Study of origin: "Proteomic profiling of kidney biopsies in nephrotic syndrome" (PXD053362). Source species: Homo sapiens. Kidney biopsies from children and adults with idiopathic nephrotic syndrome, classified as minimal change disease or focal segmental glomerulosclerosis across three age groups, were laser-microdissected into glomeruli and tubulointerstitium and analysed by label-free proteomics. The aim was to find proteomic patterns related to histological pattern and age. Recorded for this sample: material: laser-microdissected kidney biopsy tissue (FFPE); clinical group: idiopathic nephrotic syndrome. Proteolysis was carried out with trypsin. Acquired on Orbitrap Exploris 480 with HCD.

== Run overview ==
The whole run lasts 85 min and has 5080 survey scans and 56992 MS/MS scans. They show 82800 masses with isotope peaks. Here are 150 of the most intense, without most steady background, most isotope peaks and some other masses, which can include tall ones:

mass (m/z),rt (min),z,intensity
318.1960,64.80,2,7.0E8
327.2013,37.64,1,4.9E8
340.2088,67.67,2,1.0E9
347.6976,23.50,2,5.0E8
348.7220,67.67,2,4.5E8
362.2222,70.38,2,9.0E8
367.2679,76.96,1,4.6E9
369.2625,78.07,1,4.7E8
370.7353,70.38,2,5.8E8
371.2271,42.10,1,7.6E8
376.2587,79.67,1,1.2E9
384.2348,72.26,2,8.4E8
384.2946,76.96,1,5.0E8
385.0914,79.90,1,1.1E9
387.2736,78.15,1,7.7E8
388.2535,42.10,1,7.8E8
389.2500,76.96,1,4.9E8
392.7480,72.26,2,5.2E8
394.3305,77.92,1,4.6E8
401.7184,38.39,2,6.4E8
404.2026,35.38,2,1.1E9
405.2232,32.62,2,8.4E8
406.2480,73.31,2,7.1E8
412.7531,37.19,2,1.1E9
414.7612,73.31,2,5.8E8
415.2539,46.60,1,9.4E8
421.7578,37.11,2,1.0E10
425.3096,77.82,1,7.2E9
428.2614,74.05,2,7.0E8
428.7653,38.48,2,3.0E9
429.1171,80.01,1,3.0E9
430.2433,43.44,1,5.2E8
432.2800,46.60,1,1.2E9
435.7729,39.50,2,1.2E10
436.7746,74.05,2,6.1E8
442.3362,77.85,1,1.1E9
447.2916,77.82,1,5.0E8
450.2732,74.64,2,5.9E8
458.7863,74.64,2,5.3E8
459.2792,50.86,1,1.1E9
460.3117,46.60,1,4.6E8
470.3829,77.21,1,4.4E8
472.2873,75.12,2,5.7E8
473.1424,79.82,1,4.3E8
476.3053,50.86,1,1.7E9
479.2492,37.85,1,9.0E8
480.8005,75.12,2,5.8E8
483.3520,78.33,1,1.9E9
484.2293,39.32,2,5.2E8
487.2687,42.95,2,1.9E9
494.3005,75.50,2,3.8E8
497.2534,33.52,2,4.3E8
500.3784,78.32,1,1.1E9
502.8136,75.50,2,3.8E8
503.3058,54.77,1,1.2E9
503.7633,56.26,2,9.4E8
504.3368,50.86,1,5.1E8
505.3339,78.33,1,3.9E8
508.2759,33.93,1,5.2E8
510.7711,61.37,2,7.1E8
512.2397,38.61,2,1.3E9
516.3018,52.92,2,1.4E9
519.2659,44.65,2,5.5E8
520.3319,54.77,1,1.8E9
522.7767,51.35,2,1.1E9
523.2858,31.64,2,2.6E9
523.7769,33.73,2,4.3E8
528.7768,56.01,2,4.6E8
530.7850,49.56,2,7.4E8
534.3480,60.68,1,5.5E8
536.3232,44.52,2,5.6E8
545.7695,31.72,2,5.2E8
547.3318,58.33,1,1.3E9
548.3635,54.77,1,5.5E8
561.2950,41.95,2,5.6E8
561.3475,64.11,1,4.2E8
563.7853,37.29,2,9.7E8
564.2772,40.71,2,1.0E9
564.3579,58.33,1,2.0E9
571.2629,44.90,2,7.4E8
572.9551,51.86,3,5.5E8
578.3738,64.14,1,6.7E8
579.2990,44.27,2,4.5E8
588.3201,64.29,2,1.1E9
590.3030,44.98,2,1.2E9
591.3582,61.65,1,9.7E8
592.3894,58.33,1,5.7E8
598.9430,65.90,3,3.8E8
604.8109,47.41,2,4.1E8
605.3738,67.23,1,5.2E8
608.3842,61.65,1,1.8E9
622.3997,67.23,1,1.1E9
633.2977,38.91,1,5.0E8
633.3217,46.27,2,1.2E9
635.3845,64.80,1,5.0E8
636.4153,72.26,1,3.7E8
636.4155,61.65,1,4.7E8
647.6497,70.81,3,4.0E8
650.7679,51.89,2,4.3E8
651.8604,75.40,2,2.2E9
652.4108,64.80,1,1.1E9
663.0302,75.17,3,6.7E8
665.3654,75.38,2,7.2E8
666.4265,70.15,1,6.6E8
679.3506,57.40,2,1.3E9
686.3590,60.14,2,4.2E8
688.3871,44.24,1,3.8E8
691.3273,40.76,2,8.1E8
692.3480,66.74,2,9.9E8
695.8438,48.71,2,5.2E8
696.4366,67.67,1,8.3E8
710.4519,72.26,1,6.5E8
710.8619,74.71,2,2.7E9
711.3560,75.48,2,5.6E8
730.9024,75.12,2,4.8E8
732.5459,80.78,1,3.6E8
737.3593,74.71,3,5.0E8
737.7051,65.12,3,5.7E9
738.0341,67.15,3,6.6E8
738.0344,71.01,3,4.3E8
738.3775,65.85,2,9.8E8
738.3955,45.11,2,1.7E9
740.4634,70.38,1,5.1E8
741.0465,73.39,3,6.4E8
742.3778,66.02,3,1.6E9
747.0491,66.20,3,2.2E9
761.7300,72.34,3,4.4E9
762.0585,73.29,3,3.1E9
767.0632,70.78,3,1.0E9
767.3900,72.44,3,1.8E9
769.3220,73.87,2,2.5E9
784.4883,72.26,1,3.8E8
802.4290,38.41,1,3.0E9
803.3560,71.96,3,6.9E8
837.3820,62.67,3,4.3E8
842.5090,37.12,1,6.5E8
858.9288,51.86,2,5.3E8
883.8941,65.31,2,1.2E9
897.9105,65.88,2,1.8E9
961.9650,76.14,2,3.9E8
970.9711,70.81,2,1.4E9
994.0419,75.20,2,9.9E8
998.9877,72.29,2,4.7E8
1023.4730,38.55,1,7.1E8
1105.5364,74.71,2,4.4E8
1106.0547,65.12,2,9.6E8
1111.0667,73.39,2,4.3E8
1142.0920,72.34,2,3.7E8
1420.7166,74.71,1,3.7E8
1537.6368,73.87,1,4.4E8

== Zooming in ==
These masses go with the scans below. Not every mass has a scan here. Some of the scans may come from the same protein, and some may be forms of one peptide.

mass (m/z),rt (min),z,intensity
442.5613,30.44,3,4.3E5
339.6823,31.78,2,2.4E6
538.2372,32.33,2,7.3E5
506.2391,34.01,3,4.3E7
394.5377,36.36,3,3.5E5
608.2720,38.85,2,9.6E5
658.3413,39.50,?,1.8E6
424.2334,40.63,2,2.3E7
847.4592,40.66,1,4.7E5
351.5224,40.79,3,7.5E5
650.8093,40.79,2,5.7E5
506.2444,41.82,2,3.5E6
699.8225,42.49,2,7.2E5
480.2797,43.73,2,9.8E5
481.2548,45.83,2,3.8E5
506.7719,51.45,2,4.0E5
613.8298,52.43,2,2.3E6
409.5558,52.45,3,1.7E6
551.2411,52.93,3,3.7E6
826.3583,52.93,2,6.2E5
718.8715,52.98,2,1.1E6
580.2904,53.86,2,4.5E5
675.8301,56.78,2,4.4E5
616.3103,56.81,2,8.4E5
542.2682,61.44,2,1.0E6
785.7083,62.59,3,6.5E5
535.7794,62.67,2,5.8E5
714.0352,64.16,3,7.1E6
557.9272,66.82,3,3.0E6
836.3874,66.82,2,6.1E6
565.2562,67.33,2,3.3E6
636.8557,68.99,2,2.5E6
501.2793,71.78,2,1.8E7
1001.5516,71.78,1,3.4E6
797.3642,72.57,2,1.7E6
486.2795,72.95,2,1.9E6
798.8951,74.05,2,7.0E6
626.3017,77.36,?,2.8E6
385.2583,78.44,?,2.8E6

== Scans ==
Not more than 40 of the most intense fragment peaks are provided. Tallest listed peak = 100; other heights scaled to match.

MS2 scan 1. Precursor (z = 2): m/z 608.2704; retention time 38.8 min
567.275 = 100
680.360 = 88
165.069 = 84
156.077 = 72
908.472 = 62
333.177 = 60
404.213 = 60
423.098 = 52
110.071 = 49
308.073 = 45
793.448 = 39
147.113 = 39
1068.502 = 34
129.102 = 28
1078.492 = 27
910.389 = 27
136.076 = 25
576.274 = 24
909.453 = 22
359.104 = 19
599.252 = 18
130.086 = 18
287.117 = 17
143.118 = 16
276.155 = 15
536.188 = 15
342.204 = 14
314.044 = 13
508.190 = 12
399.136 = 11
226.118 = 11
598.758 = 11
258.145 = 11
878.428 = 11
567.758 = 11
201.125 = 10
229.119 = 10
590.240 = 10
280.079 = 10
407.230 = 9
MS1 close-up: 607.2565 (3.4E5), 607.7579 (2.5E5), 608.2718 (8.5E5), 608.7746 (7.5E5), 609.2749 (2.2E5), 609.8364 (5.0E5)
Annotation:
m/z 147.113: y1 +K
m/z 276.155: y2 +E
m/z 333.177: y3 +G
m/z 404.213: y4 +A
m/z 567.275: y5 +Y
m/z 680.360: y6 +I
m/z 793.448: y7 +I
m/z 908.472: y8 +D
m/z 1068.502: y9 +C(cam)
m/z 308.073: b2 +M(ox)C(cam)
m/z 423.098: b3 +D
m/z 536.188: b4 +I
m/z 129.102: y1-H2O
m/z 130.086: y1-NH3
m/z 258.145: y2-H2O
m/z 359.104: b3-CH4SO
m/z 280.079: a2
m/z 508.190: a4
m/z 576.274: prec-CH4SO²⁺
m/z 201.125: int. DI-CO
m/z 229.119: int. DI
m/z 342.204: int. DII
m/z 136.076: Imm-Y
Leading candidate: M(ox)C(cam)DIIYAGEK
Confidence: 99%

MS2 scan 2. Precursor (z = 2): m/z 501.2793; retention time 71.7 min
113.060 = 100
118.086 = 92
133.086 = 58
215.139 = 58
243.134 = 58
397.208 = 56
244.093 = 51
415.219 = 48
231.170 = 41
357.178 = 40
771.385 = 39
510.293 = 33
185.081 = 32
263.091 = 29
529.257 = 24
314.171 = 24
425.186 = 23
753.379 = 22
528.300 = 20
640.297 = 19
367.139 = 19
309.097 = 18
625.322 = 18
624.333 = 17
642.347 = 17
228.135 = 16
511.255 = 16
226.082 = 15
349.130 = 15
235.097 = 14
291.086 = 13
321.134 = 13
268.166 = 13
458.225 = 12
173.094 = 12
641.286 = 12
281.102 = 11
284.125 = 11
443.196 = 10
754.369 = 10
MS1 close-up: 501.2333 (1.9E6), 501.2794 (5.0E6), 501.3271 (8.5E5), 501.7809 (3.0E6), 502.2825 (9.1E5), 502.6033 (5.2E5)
Annotation:
m/z 118.086: y1 +V
m/z 231.170: y2 +L
m/z 243.134: b2 +LE
m/z 314.171: b3 +A
m/z 415.219: b4 +T
m/z 528.300: b5 +I
m/z 642.347: b6 +N
m/z 771.385: b7 +E
m/z 397.208: b4-H2O
m/z 510.293: b5-H2O
m/z 624.333: b6-H2O
m/z 625.322: b6-NH3
m/z 753.379: b7-H2O
m/z 754.369: b7-NH3
m/z 215.139: a2
m/z 173.094: int. AT
m/z 226.082: int. NE-H2O
m/z 228.135: int. IN
m/z 244.093: int. NE
m/z 357.178: int. INE
m/z 458.225: int. TINE
Leading candidate: LEATINELV
Confidence: 99%

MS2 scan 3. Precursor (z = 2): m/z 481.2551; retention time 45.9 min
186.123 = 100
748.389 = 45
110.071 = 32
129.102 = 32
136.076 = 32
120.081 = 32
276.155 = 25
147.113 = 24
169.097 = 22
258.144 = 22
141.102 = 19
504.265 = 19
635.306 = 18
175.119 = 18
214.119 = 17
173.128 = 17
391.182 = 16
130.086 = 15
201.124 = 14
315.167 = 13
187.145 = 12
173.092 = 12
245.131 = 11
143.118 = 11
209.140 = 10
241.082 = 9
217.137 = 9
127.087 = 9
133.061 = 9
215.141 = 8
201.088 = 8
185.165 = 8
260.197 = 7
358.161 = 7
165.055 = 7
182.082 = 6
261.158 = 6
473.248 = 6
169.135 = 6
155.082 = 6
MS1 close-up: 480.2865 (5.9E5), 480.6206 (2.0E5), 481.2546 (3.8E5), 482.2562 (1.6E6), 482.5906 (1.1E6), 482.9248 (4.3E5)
Annotation:
m/z 147.113: y1 +K
m/z 276.155: y2 +E
m/z 391.182: y3 +D
m/z 504.265: y4 +L
m/z 635.306: y5 +M
m/z 748.389: y6 +L
m/z 214.119: b2 +NV
m/z 129.102: y1-H2O
m/z 130.086: y1-NH3
m/z 258.144: y2-H2O
m/z 186.123: a2
m/z 217.137: int. LM-CO
m/z 245.131: int. LM
m/z 358.161: int. LDE
Leading candidate: NVLMLDEK
Confidence: 99%

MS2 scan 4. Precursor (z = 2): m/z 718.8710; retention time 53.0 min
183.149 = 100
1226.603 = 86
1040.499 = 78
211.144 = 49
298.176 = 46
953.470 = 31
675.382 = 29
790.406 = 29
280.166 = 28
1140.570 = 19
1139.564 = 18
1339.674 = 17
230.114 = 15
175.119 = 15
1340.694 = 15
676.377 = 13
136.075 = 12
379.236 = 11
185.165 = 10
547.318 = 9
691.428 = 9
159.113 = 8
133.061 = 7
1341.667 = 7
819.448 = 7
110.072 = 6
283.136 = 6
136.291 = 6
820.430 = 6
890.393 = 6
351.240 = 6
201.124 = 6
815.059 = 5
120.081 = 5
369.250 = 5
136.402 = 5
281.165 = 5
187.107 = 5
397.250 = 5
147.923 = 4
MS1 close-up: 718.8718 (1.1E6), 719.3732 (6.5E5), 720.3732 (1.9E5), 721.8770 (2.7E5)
Annotation:
m/z 175.119: y1 +R
m/z 547.318: y5
m/z 675.382: y6 +Q
m/z 790.406: y7 +D
m/z 953.470: y8 +Y
m/z 1040.499: y9 +S
m/z 1139.564: y10 +V
m/z 1226.603: y11 +S
m/z 1339.674: y12 +L
m/z 211.144: b2 +PL
m/z 298.176: b3 +S
m/z 397.250: b4 +V
m/z 280.166: b3-H2O
m/z 379.236: b4-H2O
m/z 183.149: a2
m/z 369.250: a4
m/z 159.113: int. SV-CO
m/z 187.107: int. SV
m/z 201.124: int. LS
m/z 136.075: Imm-Y
m/z 1140.570: y10 M+1
Leading candidate: PLSVSYDQATSLR
Confidence: 99%

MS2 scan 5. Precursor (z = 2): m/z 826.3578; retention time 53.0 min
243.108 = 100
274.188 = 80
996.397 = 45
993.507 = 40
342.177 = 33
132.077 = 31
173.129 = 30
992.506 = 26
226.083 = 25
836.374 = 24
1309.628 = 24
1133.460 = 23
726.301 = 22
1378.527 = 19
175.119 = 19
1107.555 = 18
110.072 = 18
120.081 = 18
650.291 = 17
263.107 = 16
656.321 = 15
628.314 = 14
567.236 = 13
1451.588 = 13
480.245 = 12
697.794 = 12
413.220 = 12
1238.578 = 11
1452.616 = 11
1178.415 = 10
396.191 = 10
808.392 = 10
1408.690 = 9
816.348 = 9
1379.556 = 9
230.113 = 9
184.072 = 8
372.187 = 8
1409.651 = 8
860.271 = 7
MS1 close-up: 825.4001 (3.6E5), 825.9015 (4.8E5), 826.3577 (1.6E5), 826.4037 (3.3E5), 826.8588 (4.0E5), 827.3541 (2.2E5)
Annotation:
m/z 175.119: y1 +R
m/z 274.188: y2 +V
m/z 650.291: y5 +TC(cam)D
m/z 836.374: y6 +W
m/z 996.397: y7 +C(cam)
m/z 1133.460: y8 +H
m/z 567.236: y8²⁺
m/z 697.794: y11²⁺ +GGF
m/z 1451.588: y12 +G
m/z 726.301: y12²⁺
m/z 372.187: b5
m/z 656.321: b7 +FH
m/z 816.348: b8 +C(cam)
m/z 1378.527: b12
m/z 173.129: a2
m/z 110.072: Imm-H
m/z 120.081: Imm-F
Leading candidate: SLGGGFHC(cam)WTC(cam)DVR
Confidence: 99%

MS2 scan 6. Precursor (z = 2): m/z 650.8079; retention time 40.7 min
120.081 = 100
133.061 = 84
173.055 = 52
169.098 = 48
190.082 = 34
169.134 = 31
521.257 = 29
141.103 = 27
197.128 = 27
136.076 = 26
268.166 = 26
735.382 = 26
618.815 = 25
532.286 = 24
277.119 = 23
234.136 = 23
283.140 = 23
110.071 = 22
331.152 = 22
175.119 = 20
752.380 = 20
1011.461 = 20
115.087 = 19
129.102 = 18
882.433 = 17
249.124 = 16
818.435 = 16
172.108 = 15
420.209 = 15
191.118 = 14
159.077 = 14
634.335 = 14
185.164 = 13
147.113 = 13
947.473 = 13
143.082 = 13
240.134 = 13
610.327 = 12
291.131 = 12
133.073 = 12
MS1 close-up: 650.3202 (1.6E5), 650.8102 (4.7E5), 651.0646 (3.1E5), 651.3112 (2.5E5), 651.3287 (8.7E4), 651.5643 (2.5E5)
Annotation:
m/z 147.113: y1 +K
m/z 420.209: y4 +EGS
m/z 521.257: y5 +T
m/z 634.335: y6 +L
m/z 735.382: y7 +T
m/z 882.433: y8 +M(ox)
m/z 1011.461: y9 +E
m/z 143.082: b2 +AA
m/z 129.102: y1-H2O
m/z 947.473: y9-CH4SO
m/z 115.087: a2
m/z 120.081: Imm-F
Leading candidate: AAFEM(ox)TLTEGSK
Confidence: 99%

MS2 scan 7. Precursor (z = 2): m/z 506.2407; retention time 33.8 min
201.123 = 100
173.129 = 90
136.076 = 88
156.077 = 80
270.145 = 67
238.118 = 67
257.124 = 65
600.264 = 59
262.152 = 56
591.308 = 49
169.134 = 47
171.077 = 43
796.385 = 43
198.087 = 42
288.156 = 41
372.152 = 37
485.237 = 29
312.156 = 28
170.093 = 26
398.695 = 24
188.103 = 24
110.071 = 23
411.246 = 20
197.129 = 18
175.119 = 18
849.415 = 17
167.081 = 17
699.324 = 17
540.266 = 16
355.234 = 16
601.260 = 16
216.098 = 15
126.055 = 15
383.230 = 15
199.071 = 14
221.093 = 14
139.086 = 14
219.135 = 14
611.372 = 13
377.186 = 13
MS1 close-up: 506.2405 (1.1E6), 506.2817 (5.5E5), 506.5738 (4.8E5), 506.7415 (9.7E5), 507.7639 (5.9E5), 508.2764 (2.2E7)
Annotation:
m/z 156.077: y1 +H
m/z 257.124: y2 +T
m/z 372.152: y3 +D
m/z 485.237: y4 +I
m/z 600.264: y5 +D
m/z 796.385: y7 +PV
m/z 398.695: y7²⁺
m/z 216.098: b2 +QS
m/z 198.087: b2-H2O
m/z 199.071: b2-NH3
m/z 188.103: a2
m/z 312.156: int. PVD
m/z 540.266: int. PVDID
m/z 110.071: Imm-H
Leading candidate: QSPVDIDTH
Confidence: 99%

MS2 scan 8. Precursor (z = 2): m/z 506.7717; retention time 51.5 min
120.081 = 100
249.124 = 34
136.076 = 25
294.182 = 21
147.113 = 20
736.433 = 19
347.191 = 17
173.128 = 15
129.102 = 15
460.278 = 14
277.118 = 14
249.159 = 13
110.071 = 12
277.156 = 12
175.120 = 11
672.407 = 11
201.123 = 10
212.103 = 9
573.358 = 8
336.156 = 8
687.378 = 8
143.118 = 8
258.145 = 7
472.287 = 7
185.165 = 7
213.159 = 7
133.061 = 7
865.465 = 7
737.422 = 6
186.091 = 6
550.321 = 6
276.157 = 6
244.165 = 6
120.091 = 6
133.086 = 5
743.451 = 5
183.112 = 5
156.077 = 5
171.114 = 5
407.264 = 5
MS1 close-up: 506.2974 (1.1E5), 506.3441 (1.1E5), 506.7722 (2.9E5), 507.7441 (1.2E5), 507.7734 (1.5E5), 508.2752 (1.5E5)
Annotation:
m/z 147.113: y1 +K
m/z 276.157: y2 +E
m/z 347.191: y3 +A
m/z 460.278: y4 +I
m/z 573.358: y5 +I
m/z 736.433: y6 +Y
m/z 865.465: y7 +E
m/z 277.118: b2 +FE
m/z 129.102: y1-H2O
m/z 258.145: y2-H2O
m/z 249.124: a2
m/z 249.159: int. YI-CO
m/z 277.156: int. YI
m/z 120.081: Imm-F
m/z 136.076: Imm-Y
Leading candidate: FEYIIAEK
Confidence: 99%

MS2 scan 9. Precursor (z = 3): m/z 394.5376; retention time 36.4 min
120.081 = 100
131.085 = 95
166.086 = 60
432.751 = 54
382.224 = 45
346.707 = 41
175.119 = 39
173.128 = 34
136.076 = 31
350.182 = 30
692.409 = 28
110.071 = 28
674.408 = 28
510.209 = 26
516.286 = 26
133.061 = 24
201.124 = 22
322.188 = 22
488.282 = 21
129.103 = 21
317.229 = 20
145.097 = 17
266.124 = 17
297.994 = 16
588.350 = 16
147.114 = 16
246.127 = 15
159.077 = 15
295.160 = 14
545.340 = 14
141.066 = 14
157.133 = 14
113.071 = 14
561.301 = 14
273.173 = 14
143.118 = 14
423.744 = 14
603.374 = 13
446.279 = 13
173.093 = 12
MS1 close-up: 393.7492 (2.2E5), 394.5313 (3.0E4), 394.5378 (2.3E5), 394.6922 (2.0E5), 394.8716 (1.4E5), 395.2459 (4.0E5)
Annotation:
m/z 175.119: y1 +R
m/z 317.229: y2 +K(me)
m/z 545.340: y4 +VE
m/z 273.173: y4²⁺
m/z 692.409: y5 +F
m/z 346.707: y5²⁺
m/z 382.224: y6²⁺ +A
m/z 432.751: y7²⁺ +T
m/z 423.744: y7-H2O²⁺
m/z 159.077: a2
m/z 120.081: Imm-F
Leading candidate: EGMTAFVEK(me)R
Confidence: 85%
Close rivals: anything else (confidence 15%)

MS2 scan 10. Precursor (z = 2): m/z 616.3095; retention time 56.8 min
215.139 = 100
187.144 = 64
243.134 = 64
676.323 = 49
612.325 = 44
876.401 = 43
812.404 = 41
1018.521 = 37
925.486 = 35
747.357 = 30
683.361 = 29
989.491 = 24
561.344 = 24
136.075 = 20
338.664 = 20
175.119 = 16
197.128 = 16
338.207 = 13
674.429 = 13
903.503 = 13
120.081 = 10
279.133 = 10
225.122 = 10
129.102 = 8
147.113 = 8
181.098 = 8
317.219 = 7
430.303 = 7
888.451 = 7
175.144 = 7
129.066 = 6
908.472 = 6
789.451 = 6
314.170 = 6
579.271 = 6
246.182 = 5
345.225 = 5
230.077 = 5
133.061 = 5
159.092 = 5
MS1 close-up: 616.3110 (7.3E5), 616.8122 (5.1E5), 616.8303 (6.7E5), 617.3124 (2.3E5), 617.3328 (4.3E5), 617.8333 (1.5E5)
Annotation:
m/z 175.119: y1 +R
m/z 579.271: y4 +M(ox)AW
m/z 676.323: y5 +P
m/z 338.664: y5²⁺
m/z 747.357: y6 +A
m/z 876.401: y7 +E
m/z 989.491: y8 +I
m/z 243.134: b2 +EI
m/z 612.325: y5-CH4SO
m/z 683.361: y6-CH4SO
m/z 812.404: y7-CH4SO
m/z 925.486: y8-CH4SO
m/z 225.122: b2-H2O
m/z 338.207: b3-H2O
m/z 215.139: a2
m/z 314.170: int. IEA
m/z 159.092: Imm-W
Leading candidate: EIIEAPM(ox)AWR
Confidence: 85%
Close rivals: EIIEAPMAW(ox)R (confidence 10%)
Localization is not certain.

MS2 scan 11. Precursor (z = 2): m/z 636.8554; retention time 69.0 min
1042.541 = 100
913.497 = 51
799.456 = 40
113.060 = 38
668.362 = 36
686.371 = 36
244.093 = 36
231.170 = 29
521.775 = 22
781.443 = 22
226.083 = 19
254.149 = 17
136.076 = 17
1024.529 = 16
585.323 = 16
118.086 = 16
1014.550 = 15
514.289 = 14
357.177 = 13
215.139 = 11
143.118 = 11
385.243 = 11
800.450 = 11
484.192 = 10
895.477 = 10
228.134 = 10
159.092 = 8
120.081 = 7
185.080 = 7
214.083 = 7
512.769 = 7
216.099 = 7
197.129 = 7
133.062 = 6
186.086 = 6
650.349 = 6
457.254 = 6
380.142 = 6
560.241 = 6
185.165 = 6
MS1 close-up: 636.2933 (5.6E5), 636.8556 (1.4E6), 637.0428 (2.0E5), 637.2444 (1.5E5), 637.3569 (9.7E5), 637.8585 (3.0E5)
Compared with scan 2, this peptide measures about 271.15 Da heavier. The peaks in common include that scan's y1 and y2. Shifted by that mass: scan 2's b2 to 514.289 (b4 here), b3 to 585.323 (b5 here), b4 to 686.371 (b6 here), b5 to 799.456 (b7 here), b6 to 913.497 (b8 here).
Annotation:
m/z 118.086: y1 +V
m/z 231.170: y2 +L
m/z 385.243: b3 +EK(me)L
m/z 514.289: b4 +E
m/z 585.323: b5 +A
m/z 686.371: b6 +T
m/z 799.456: b7 +I
m/z 913.497: b8 +N
m/z 457.254: b8²⁺
m/z 1042.541: b9 +E
m/z 521.775: b9²⁺
m/z 254.149: b2-H2O
m/z 668.362: b6-H2O
m/z 781.443: b7-H2O
m/z 1024.529: b9-H2O
m/z 512.769: b9-H2O²⁺
m/z 1014.550: a9
m/z 197.129: int. TI-H2O
m/z 215.139: int. TI
m/z 216.099: int. NE-CO
m/z 226.083: int. NE-H2O
m/z 228.134: int. IN
m/z 244.093: int. NE
m/z 357.177: int. INE
Leading candidate: EK(me)LEATINELV
Confidence: 55%
Close rivals: E(me)KLEATINELV (confidence 35%)
Localization is not certain.

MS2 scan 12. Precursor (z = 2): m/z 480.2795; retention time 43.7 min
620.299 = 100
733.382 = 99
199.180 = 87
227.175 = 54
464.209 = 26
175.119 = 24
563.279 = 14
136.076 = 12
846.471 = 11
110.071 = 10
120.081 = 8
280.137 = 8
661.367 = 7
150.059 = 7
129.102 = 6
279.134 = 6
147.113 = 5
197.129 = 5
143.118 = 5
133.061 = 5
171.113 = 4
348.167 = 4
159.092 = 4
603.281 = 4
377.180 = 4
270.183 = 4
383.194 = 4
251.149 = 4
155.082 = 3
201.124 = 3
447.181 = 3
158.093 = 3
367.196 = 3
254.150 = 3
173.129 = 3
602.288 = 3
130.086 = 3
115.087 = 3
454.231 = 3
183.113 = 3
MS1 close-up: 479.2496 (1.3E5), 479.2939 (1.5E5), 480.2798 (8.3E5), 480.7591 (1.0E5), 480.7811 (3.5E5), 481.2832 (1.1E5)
Annotation:
m/z 175.119: y1 +R
m/z 377.180: y3 +SD
m/z 464.209: y4 +S
m/z 563.279: y5 +V
m/z 620.299: y6 +G
m/z 733.382: y7 +I
m/z 367.196: y7²⁺
m/z 846.471: y8 +L
m/z 227.175: b2 +LL
m/z 158.093: y1-NH3
m/z 447.181: y4-NH3
m/z 602.288: y6-H2O
m/z 603.281: y6-NH3
m/z 199.180: a2
m/z 143.118: int. IG-CO
m/z 171.113: int. IG
m/z 270.183: int. IGV
Leading candidate: LLIGVSSDR
Confidence: 99%

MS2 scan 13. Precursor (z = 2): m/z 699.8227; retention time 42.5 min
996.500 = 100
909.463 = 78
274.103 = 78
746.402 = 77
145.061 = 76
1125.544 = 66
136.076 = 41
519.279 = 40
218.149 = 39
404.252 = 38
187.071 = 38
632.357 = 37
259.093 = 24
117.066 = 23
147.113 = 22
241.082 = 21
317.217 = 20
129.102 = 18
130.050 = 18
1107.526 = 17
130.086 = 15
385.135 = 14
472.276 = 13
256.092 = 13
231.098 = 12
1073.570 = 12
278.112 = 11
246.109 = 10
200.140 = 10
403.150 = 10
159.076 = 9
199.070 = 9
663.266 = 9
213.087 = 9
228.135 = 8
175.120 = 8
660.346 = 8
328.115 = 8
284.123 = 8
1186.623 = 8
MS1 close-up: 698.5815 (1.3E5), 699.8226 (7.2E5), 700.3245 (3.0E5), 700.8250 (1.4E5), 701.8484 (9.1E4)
Annotation:
m/z 147.113: y1 +K
m/z 218.149: y2 +A
m/z 317.217: y3 +V
m/z 404.252: y4 +S
m/z 519.279: y5 +D
m/z 632.357: y6 +L
m/z 746.402: y7 +N
m/z 909.463: y8 +Y
m/z 996.500: y9 +S
m/z 1125.544: y10 +E
m/z 145.061: b2 +SG
m/z 274.103: b3 +E
m/z 403.150: b4 +E
m/z 129.102: y1-H2O
m/z 130.086: y1-NH3
m/z 200.140: y2-H2O
m/z 1107.526: y10-H2O
m/z 256.092: b3-H2O
m/z 385.135: b4-H2O
m/z 117.066: a2
m/z 246.109: a3
m/z 159.076: int. GE-CO
m/z 187.071: int. GE
m/z 228.135: int. NL
m/z 231.098: int. EE-CO
m/z 241.082: int. EE-H2O
m/z 259.093: int. EE
m/z 278.112: int. YN
m/z 136.076: Imm-Y
Leading candidate: SGEESYNLDSVAK
Confidence: 99%

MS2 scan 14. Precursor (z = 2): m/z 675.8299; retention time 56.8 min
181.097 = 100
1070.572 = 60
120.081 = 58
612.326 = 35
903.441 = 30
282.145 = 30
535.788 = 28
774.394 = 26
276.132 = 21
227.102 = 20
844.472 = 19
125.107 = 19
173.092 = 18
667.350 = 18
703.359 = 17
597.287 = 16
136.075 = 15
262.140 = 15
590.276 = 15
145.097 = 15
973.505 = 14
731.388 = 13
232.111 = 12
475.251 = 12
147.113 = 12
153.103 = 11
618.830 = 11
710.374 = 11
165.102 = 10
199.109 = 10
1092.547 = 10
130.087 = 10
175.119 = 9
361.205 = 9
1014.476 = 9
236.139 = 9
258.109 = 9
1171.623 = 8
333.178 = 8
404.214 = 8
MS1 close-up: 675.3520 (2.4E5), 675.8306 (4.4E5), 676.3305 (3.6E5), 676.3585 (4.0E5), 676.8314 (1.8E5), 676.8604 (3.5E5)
Annotation: nothing assigned
Leading candidate: unidentified

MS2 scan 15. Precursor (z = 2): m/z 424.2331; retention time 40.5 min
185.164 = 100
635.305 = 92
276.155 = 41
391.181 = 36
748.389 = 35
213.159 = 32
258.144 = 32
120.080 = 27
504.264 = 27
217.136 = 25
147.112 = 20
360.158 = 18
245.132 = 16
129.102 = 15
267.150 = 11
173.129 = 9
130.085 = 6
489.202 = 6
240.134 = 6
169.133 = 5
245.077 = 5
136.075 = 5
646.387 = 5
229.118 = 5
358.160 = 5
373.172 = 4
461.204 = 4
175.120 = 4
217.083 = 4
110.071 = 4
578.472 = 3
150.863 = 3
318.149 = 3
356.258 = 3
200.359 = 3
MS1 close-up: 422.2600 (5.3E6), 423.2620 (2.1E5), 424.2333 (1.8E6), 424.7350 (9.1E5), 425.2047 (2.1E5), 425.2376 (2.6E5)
Against scan 3, this peptide measures about 114.04 Da lighter. The peaks in common include scan 3's y1, y2, y3, y4, y5 and y6.
Annotation:
m/z 147.112: y1 +K
m/z 276.155: y2 +E
m/z 391.181: y3 +D
m/z 504.264: y4 +L
m/z 635.305: y5 +M
m/z 748.389: y6 +L
m/z 213.159: b2 +VL
m/z 129.102: y1-H2O
m/z 130.085: y1-NH3
m/z 258.144: y2-H2O
m/z 373.172: y3-H2O
m/z 185.164: a2
m/z 217.083: int. DE-CO
m/z 217.136: int. LM-CO
m/z 229.118: int. LD
m/z 245.077: int. DE
m/z 245.132: int. LM
m/z 358.160: int. LDE
m/z 360.158: int. MLD
m/z 489.202: int. MLDE
Leading candidate: VLMLDEK
Confidence: 99%

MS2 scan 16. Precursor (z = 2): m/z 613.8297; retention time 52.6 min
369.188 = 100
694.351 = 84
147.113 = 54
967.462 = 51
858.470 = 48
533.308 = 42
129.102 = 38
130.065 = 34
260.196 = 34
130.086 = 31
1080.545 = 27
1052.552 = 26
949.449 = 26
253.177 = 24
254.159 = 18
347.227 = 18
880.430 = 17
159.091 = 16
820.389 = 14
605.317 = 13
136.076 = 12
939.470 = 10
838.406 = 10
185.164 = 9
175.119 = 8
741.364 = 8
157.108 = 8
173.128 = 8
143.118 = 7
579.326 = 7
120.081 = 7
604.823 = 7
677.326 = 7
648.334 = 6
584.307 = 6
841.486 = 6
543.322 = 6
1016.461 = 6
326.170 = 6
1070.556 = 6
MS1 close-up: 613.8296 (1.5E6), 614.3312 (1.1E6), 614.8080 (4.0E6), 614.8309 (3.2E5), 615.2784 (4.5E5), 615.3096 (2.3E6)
Annotation:
m/z 147.113: y1 +K
m/z 260.196: y2 +L
m/z 347.227: y3 +S
m/z 533.308: y4 +W
m/z 648.334: y5 +D
m/z 858.470: y7 +PI
m/z 1070.556: y9 +PD
m/z 254.159: b2 +RP
m/z 369.188: b3 +D
m/z 579.326: b5 +PI
m/z 694.351: b6 +D
m/z 880.430: b7 +W
m/z 967.462: b8 +S
m/z 1080.545: b9 +L
m/z 129.102: y1-H2O
m/z 130.086: y1-NH3
m/z 677.326: b6-NH3
m/z 949.449: b8-H2O
m/z 939.470: a8
m/z 1052.552: a9
m/z 604.823: prec-H2O²⁺
m/z 605.317: prec-NH3²⁺
m/z 326.170: int. DPI
m/z 159.091: Imm-W
Leading candidate: RPDPIDWSLK
Confidence: 99%

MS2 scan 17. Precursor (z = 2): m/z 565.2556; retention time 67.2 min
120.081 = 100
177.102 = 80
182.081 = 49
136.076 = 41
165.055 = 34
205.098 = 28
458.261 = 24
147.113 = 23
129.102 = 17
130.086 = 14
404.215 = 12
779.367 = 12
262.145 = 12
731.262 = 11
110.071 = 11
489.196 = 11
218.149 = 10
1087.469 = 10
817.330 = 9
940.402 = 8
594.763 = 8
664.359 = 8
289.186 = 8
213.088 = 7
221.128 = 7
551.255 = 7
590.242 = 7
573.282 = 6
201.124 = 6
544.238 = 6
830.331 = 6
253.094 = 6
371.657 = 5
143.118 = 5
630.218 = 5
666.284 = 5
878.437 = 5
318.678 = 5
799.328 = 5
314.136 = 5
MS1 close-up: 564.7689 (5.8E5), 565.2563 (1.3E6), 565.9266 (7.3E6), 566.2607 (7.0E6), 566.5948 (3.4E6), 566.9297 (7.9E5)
Annotation:
m/z 182.081: y1 +Y
m/z 314.136: b3 +TPD
m/z 590.242: b5 +FE
m/z 817.330: b8-H2O
m/z 489.196: int. PDFE
m/z 120.081: Imm-F
m/z 136.076: Imm-Y
Leading candidate: TPDFESTGLY
Confidence: 70%
Close rivals: anything else (confidence 30%)

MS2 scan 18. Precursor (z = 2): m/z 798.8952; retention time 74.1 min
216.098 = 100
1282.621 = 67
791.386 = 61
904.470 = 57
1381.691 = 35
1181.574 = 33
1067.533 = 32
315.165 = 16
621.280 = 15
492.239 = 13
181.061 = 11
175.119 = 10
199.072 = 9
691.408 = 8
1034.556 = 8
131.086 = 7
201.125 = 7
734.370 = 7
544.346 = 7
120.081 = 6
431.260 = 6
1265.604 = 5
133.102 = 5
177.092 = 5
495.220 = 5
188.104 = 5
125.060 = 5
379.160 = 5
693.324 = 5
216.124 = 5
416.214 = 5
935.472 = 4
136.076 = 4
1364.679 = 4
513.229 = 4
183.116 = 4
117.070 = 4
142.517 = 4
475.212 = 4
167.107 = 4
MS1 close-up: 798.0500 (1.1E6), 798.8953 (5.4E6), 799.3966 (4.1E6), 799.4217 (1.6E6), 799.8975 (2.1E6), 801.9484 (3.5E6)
Annotation:
m/z 175.119: y1 +R
m/z 492.239: y3 +WM
m/z 621.280: y4 +E
m/z 734.370: y5 +I
m/z 791.386: y6 +G
m/z 904.470: y7 +L
m/z 1067.533: y8 +Y
m/z 1181.574: y9 +N
m/z 1282.621: y10 +T
m/z 1381.691: y11 +V
m/z 216.098: b2 +SQ
m/z 315.165: b3 +V
m/z 416.214: b4 +T
m/z 693.324: b6 +NY
m/z 475.212: y3-NH3
m/z 1265.604: y10-NH3
m/z 199.072: b2-NH3
m/z 513.229: b5-NH3
m/z 188.104: a2
m/z 201.125: int. VT
m/z 379.160: int. TNY
m/z 136.076: Imm-Y
Leading candidate: SQVTNYLGIEWMR
Confidence: 99%

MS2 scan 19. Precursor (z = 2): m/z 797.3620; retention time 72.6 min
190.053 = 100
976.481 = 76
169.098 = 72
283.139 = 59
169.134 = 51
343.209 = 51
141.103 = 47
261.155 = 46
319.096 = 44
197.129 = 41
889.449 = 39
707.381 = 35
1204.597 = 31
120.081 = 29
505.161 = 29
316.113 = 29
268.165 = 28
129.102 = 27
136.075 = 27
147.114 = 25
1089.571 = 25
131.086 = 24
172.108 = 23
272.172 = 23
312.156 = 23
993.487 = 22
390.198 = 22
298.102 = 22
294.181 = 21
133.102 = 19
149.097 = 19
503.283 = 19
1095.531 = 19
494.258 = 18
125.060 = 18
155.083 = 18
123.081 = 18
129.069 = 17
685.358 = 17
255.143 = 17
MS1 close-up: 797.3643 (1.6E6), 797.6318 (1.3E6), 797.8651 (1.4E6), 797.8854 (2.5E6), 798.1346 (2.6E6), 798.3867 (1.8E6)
Annotation:
m/z 272.172: y2 +PR
m/z 343.209: y3 +A
m/z 685.358: y6 +NID
m/z 889.449: y8 +GF
m/z 976.481: y9 +S
m/z 1089.571: y10 +L
m/z 1204.597: y11 +D
m/z 190.053: b1 +(ac)-M(ox)
m/z 319.096: b2 +E
m/z 505.161: b4 +AD
m/z 255.143: y2-NH3
m/z 298.102: int. EAD-H2O
m/z 316.113: int. EAD
m/z 120.081: Imm-F
Leading candidate: (ac)-M(ox)EADLSGFNIDAPR
Confidence: 99%

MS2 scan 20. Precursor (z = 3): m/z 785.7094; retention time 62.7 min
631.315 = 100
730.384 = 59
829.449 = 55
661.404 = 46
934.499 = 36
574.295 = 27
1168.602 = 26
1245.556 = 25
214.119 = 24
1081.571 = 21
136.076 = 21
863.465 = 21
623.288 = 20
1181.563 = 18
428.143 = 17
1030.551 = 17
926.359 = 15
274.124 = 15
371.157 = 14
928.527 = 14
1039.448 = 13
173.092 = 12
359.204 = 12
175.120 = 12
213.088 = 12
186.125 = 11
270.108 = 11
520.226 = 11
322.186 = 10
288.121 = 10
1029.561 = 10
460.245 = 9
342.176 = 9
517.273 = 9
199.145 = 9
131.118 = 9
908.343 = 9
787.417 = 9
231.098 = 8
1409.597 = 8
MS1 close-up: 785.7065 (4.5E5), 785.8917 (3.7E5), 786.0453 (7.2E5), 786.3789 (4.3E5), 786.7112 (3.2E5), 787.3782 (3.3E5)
Annotation:
m/z 175.120: y1 +R
m/z 359.204: y3 +PS
m/z 460.245: y4 +T
m/z 517.273: y5 +G
m/z 574.295: y6 +G
m/z 631.315: y7 +G
m/z 730.384: y8 +V
m/z 829.449: y9 +V
m/z 928.527: y10 +V
m/z 1029.561: y11 +T
m/z 274.124: b2 +LC(cam)
m/z 926.359: b8
m/z 1039.448: b9 +I
m/z 342.176: y3-NH3
m/z 908.343: b8-H2O
m/z 1409.597: b13-H2O
m/z 199.145: int. VV
m/z 213.088: int. ET-H2O
m/z 214.119: int. VGG
m/z 231.098: int. ET
m/z 270.108: int. TGE-H2O
m/z 288.121: int. TGE
m/z 136.076: Imm-Y
Leading candidate: LC(cam)SEDASYITGETVVVGGGTPSR
Confidence: 99%

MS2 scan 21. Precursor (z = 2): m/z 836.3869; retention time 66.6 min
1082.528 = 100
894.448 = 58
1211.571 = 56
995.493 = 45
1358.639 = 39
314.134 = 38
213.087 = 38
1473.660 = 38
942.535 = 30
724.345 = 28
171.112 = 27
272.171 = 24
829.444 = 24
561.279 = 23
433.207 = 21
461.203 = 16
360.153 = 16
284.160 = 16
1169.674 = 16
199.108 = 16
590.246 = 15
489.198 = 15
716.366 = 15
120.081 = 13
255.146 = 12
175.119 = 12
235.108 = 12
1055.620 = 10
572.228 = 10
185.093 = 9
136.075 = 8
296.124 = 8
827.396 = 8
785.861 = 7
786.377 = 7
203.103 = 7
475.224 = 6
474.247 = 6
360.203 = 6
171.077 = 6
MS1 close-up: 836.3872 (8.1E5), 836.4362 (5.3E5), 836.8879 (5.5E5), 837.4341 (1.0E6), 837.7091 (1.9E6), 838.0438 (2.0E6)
Annotation:
m/z 175.119: y1 +R
m/z 272.171: y2 +P
m/z 474.247: y4 +AM
m/z 561.279: y5 +S
m/z 724.345: y6 +Y
m/z 894.448: y8 +GL
m/z 995.493: y9 +T
m/z 1082.528: y10 +S
m/z 1211.571: y11 +E
m/z 1358.639: y12 +F
m/z 1473.660: y13 +D
m/z 785.861: y14²⁺ +P
m/z 199.108: b2 +TP
m/z 314.134: b3 +D
m/z 461.203: b4 +F
m/z 590.246: b5 +E
m/z 255.146: y2-NH3
m/z 296.124: b3-H2O
m/z 572.228: b5-H2O
m/z 171.112: a2
m/z 433.207: a4
m/z 185.093: int. PD-CO
m/z 213.087: int. PD
m/z 360.153: int. PDF
m/z 489.198: int. PDFE
m/z 120.081: Imm-F
m/z 136.075: Imm-Y
Leading candidate: TPDFESTGLYSAMPR
Confidence: 99%

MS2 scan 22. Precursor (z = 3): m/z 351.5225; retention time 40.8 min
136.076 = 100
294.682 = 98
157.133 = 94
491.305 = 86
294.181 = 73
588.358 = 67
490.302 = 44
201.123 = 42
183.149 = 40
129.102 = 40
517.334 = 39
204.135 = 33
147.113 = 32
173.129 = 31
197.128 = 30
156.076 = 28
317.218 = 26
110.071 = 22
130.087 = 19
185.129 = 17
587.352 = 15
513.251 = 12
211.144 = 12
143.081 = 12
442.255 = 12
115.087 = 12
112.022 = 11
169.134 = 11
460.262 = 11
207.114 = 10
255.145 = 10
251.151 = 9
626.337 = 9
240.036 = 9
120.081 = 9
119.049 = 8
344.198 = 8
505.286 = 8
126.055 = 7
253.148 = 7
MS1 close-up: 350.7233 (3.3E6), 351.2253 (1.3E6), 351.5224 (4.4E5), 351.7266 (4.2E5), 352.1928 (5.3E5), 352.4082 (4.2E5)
Annotation:
m/z 156.076: y1 +H
m/z 255.145: y2 +V
m/z 505.286: y4 +HL
m/z 253.148: y4²⁺
m/z 207.114: a2
m/z 110.071: Imm-H
m/z 136.076: Imm-Y
Leading candidate: YAAELHLVH
Confidence: 40%
Close rivals: anything else (confidence 60%)

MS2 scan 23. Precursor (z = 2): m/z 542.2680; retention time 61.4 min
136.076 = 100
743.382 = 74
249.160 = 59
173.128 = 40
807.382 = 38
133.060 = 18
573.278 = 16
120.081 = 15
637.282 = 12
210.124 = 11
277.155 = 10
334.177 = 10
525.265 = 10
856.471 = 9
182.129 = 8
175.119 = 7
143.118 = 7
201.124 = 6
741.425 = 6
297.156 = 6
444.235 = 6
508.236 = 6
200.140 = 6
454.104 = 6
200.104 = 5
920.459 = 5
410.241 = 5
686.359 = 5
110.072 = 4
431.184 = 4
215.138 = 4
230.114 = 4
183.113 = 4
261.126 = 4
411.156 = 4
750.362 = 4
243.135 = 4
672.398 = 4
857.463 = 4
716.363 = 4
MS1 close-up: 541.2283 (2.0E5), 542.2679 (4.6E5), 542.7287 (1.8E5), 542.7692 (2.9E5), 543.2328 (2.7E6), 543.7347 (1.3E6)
Annotation:
m/z 175.119: y1 +R
m/z 508.236: y3 +WM(ox)
m/z 637.282: y4 +E
m/z 750.362: y5 +I
m/z 807.382: y6 +G
m/z 920.459: y7 +L
m/z 277.155: b2 +YL
m/z 334.177: b3 +G
m/z 444.235: y3-CH4SO
m/z 573.278: y4-CH4SO
m/z 686.359: y5-CH4SO
m/z 743.382: y6-CH4SO
m/z 856.471: y7-CH4SO
m/z 249.160: a2
m/z 215.138: int. IE-CO
m/z 243.135: int. IE
m/z 136.076: Imm-Y
Leading candidate: YLGIEWM(ox)R
Confidence: 90%
Close rivals: YLGIEW(ox)MR (confidence 5%)
Localization is not certain.

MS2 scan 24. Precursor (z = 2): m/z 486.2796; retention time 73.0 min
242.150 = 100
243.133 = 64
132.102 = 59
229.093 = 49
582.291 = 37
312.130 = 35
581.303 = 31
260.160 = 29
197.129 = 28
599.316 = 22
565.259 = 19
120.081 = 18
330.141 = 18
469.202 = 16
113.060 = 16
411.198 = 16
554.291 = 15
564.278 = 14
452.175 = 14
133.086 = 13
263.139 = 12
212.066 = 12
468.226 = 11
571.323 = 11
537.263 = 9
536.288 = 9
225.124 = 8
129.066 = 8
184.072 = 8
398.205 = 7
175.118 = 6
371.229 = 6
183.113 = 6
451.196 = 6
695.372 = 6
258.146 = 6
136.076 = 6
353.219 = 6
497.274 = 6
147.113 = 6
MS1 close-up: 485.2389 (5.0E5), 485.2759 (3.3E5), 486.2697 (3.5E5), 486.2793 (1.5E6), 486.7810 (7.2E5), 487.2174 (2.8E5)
Annotation:
m/z 132.102: y1 +L
m/z 260.160: y2 +Q
m/z 229.093: b2 +NN
m/z 330.141: b3 +T
m/z 599.316: b6 +VGL
m/z 242.150: y2-H2O
m/z 243.133: y2-NH3
m/z 212.066: b2-NH3
m/z 312.130: b3-H2O
m/z 411.198: b4-H2O
m/z 469.202: b5-NH3
m/z 581.303: b6-H2O
m/z 582.291: b6-NH3
m/z 695.372: b7-NH3
m/z 571.323: a6
m/z 258.146: int. TVG
m/z 371.229: int. TVGL
Leading candidate: NNTVGLIQL
Confidence: 99%

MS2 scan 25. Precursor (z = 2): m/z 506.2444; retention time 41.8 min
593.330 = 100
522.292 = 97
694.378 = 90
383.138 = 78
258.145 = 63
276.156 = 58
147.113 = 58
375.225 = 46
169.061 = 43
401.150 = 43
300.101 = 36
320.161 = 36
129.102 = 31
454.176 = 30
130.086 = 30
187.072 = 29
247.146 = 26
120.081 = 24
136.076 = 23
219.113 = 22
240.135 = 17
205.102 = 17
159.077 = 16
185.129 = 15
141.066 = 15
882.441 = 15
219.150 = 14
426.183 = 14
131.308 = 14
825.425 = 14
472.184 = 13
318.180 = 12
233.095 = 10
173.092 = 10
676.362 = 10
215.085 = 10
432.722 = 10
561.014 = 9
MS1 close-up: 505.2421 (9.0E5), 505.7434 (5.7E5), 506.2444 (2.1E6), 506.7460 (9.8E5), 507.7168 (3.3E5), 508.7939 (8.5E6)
Relative to scan 9, the neutral mass is about 170.12 Da lighter. Moved by the same mass: scan 9's y2 to 147.113 (y1 here), y4 to 375.225 (y3 here), y5 to 522.292 (y4 here).
Annotation:
m/z 147.113: y1 +K
m/z 276.156: y2 +E
m/z 375.225: y3 +V
m/z 522.292: y4 +F
m/z 593.330: y5 +A
m/z 694.378: y6 +T
m/z 825.425: y7 +M
m/z 882.441: y8 +G
m/z 187.072: b2 +EG
m/z 129.102: y1-H2O
m/z 130.086: y1-NH3
m/z 258.145: y2-H2O
m/z 676.362: y6-H2O
m/z 432.722: y8-H2O²⁺
m/z 169.061: b2-H2O
m/z 300.101: b3-H2O
m/z 401.150: b4-H2O
m/z 472.184: b5-H2O
m/z 159.077: a2
m/z 173.092: int. TA
m/z 205.102: int. MT-CO
m/z 215.085: int. MT-H2O
m/z 219.113: int. AF
m/z 219.150: int. FV-CO
m/z 233.095: int. MT
m/z 247.146: int. FV
m/z 318.180: int. AFV
m/z 320.161: int. TAF
m/z 120.081: Imm-F
Leading candidate: EGMTAFVEK
Confidence: 99%

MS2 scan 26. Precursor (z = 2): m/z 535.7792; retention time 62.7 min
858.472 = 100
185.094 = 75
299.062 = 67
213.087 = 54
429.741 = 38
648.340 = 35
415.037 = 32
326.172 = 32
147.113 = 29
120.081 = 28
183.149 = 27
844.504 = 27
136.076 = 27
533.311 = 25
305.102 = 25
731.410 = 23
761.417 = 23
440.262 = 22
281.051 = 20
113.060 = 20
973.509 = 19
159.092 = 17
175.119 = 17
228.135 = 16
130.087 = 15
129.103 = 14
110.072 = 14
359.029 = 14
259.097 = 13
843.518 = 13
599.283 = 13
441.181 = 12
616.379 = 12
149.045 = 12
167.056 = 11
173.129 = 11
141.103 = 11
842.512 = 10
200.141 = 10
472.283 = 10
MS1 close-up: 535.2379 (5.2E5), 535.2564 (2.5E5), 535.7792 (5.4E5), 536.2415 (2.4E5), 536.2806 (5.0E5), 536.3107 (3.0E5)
Relative to scan 16, the neutral mass is about 156.10 Da lighter. The peaks in common include that scan's y1, y4, y5 and y7. Moved by the same mass: scan 16's b3 to 213.087 (b2 here).
Annotation:
m/z 147.113: y1 +K
m/z 533.311: y4 +WSL
m/z 648.340: y5 +D
m/z 761.417: y6 +I
m/z 858.472: y7 +P
m/z 429.741: y7²⁺
m/z 973.509: y8 +D
m/z 213.087: b2 +PD
m/z 129.103: y1-H2O
m/z 130.087: y1-NH3
m/z 185.094: a2
m/z 326.172: int. DPI
m/z 599.283: int. PIDWS
m/z 159.092: Imm-W
Leading candidate: PDPIDWSLK
Confidence: 99%

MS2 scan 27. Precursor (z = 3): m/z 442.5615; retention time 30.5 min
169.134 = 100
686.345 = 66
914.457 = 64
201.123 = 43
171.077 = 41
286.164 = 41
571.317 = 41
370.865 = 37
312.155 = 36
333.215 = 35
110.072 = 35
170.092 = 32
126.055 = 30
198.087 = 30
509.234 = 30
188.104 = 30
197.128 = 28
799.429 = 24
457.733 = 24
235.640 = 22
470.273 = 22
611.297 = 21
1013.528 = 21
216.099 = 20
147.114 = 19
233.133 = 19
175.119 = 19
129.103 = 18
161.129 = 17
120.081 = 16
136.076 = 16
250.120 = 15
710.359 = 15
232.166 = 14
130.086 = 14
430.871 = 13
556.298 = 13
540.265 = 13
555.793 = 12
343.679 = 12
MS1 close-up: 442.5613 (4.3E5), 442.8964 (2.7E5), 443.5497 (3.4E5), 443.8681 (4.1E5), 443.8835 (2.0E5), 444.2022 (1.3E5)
Annotation: nothing assigned
Leading candidate: not identified

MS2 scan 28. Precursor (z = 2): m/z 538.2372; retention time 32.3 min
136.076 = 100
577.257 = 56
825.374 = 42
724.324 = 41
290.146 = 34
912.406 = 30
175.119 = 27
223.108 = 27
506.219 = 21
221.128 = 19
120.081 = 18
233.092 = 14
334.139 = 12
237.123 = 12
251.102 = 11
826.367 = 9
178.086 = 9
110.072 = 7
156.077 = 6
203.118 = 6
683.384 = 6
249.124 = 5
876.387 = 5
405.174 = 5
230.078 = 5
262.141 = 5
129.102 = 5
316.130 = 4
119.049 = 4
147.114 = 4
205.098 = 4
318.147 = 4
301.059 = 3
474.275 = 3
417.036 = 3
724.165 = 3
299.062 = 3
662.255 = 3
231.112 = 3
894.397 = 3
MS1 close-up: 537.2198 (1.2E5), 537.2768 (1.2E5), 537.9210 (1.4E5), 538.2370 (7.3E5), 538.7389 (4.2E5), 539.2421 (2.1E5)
Annotation:
m/z 175.119: y1 +R
m/z 290.146: y2 +D
m/z 405.174: y3 +D
m/z 506.219: y4 +T
m/z 577.257: y5 +A
m/z 724.324: y6 +F
m/z 825.374: y7 +T
m/z 912.406: y8 +S
m/z 251.102: b2 +YS
m/z 894.397: y8-H2O
m/z 233.092: b2-H2O
m/z 334.139: b3-H2O
m/z 223.108: a2
m/z 221.128: int. TF-CO
m/z 231.112: int. TF-H2O
m/z 249.124: int. TF
m/z 120.081: Imm-F
m/z 136.076: Imm-Y
Leading candidate: YSTFATDDR
Confidence: 99%

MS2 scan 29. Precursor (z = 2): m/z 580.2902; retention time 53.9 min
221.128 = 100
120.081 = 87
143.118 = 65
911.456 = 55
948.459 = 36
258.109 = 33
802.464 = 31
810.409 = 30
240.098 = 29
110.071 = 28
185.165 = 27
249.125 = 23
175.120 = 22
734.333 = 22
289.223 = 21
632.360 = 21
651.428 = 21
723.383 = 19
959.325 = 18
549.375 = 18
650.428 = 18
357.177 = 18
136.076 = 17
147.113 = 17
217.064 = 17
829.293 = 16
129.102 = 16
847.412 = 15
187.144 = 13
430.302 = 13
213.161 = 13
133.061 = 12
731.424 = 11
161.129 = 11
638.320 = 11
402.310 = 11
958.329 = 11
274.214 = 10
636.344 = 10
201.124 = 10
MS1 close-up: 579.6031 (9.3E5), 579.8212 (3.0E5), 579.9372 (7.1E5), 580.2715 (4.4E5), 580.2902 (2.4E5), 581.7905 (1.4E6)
Annotation:
m/z 175.120: y1 +R
m/z 636.344: y5
m/z 723.383: y6 +S
m/z 810.409: y7 +S
m/z 911.456: y8 +T
m/z 249.125: b2 +TF
m/z 221.128: a2
m/z 120.081: Imm-F
Leading candidate: TFTSSFLNSR
Confidence: 99%

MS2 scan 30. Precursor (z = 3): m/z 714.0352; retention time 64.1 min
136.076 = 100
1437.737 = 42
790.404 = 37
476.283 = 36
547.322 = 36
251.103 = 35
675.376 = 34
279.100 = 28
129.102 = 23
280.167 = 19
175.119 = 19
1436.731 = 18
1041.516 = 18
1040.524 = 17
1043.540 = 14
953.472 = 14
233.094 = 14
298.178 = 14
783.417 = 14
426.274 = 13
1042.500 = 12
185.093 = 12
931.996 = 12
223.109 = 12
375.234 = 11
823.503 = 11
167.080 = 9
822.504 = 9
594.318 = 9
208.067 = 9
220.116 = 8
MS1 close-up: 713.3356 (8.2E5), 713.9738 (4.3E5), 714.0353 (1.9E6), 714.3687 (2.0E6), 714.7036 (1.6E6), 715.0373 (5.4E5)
Compared with scan 4, this peptide measures about 703.36 Da heavier. The peaks in common include scan 4's y1, y5, y6, y7 and y8.
Annotation:
m/z 175.119: y1 +R
m/z 375.234: y3 +SL
m/z 476.283: y4 +T
m/z 547.322: y5 +A
m/z 675.376: y6 +Q
m/z 790.404: y7 +D
m/z 953.472: y8 +Y
m/z 1436.731: y13
m/z 279.100: b2 +YD
m/z 594.318: b11²⁺
m/z 783.417: b7-H2O
m/z 251.103: a2
m/z 167.080: int. PS-H2O
m/z 185.093: int. PS
m/z 280.167: int. PSL-H2O
m/z 298.178: int. PSL
m/z 426.274: int. PSLK
m/z 136.076: Imm-Y
Leading candidate: YDPSLKPLSVSYDQATSLR
Confidence: 99%

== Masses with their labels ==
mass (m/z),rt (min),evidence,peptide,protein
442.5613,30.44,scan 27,unassigned,-
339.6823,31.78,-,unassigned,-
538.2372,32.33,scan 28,YSTFATDDR,ECHS1
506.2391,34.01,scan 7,QSPVDIDTH,CA2
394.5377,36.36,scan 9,EGMTAFVEK(me)R,ECHS1
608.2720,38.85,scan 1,M(ox)C(cam)DIIYAGEK,ECHS1
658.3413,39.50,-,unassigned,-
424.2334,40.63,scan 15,VLMLDEK,GATM
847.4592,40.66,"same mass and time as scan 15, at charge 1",VLMLDEK,GATM
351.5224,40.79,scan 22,YAAELHLVH (only a guess),"CA2 (or a close relative), if the peptide is right"
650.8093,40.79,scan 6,AAFEM(ox)TLTEGSK,ECHS1
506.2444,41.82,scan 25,EGMTAFVEK,ECHS1
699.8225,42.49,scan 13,SGEESYNLDSVAK,ACY3
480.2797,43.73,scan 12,LLIGVSSDR,ATP5F1C
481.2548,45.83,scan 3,NVLMLDEK,GATM
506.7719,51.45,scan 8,FEYIIAEK,ECHS1
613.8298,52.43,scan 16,RPDPIDWSLK,GATM
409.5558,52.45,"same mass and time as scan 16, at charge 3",RPDPIDWSLK,GATM
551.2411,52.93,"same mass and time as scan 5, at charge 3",SLGGGFHC(cam)WTC(cam)DVR,GATM
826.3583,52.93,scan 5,SLGGGFHC(cam)WTC(cam)DVR,GATM
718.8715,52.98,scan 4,PLSVSYDQATSLR,CA2
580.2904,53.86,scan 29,TFTSSFLNSR,ACY3
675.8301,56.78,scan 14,unassigned,-
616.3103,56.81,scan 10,EIIEAPM(ox)AWR (site uncertain),GATM
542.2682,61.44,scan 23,YLGIEWM(ox)R (site uncertain),GATM
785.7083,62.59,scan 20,LC(cam)SEDASYITGETVVVGGGTPSR,DHRS4
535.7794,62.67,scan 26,PDPIDWSLK,GATM
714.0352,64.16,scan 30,YDPSLKPLSVSYDQATSLR,CA2
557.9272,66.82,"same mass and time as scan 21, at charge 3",TPDFESTGLYSAMPR,GATM
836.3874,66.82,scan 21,TPDFESTGLYSAMPR,GATM
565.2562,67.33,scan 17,TPDFESTGLY (uncertain),"GATM, if the peptide is right"
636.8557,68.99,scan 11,EK(me)LEATINELV (site uncertain),TXN
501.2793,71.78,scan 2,LEATINELV,TXN
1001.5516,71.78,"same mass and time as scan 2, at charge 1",LEATINELV,TXN
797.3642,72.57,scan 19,(ac)-M(ox)EADLSGFNIDAPR,SFXN2
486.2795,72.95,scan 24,NNTVGLIQL,ECHS1
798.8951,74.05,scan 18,SQVTNYLGIEWMR,GATM
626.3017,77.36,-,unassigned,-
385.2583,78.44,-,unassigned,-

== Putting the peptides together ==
- Scans 1, 6, 8, 9, 24, 25 and 28: 7 peptides of Enoyl-CoA hydratase, mitochondrial (ECHS1, P30084). These scans cover residues 33-40, 44-52, 148-157, 246-257, 264-272 and 274-283 of its 290 residues.
- Scans 2 and 11: 2 peptides of Thioredoxin (TXN, P10599). These scans cover residues 95-105 of its 105 residues.
- Scans 3, 5, 10, 15, 16, 18, 21, 23 and 26: 9 peptides of Glycine amidinotransferase, mitochondrial (GATM, P50440). These scans cover residues 143-152, 155-169, 178-187, 270-282, 361-368 and 400-413 of its 423 residues. Scan 17 may belong here too.
- Scans 4, 7 and 30: 3 peptides of Carbonic anhydrase 2 (CA2, P00918). These scans cover residues 28-36 and 40-58 of its 260 residues. Scan 22 may belong here too.
- Scans 13 and 29: 2 peptides of N-acyl-aromatic-L-amino acid amidohydrolase (carboxylate-forming) (ACY3, Q96HD9). These scans cover residues 72-81 and 160-172 of its 319 residues.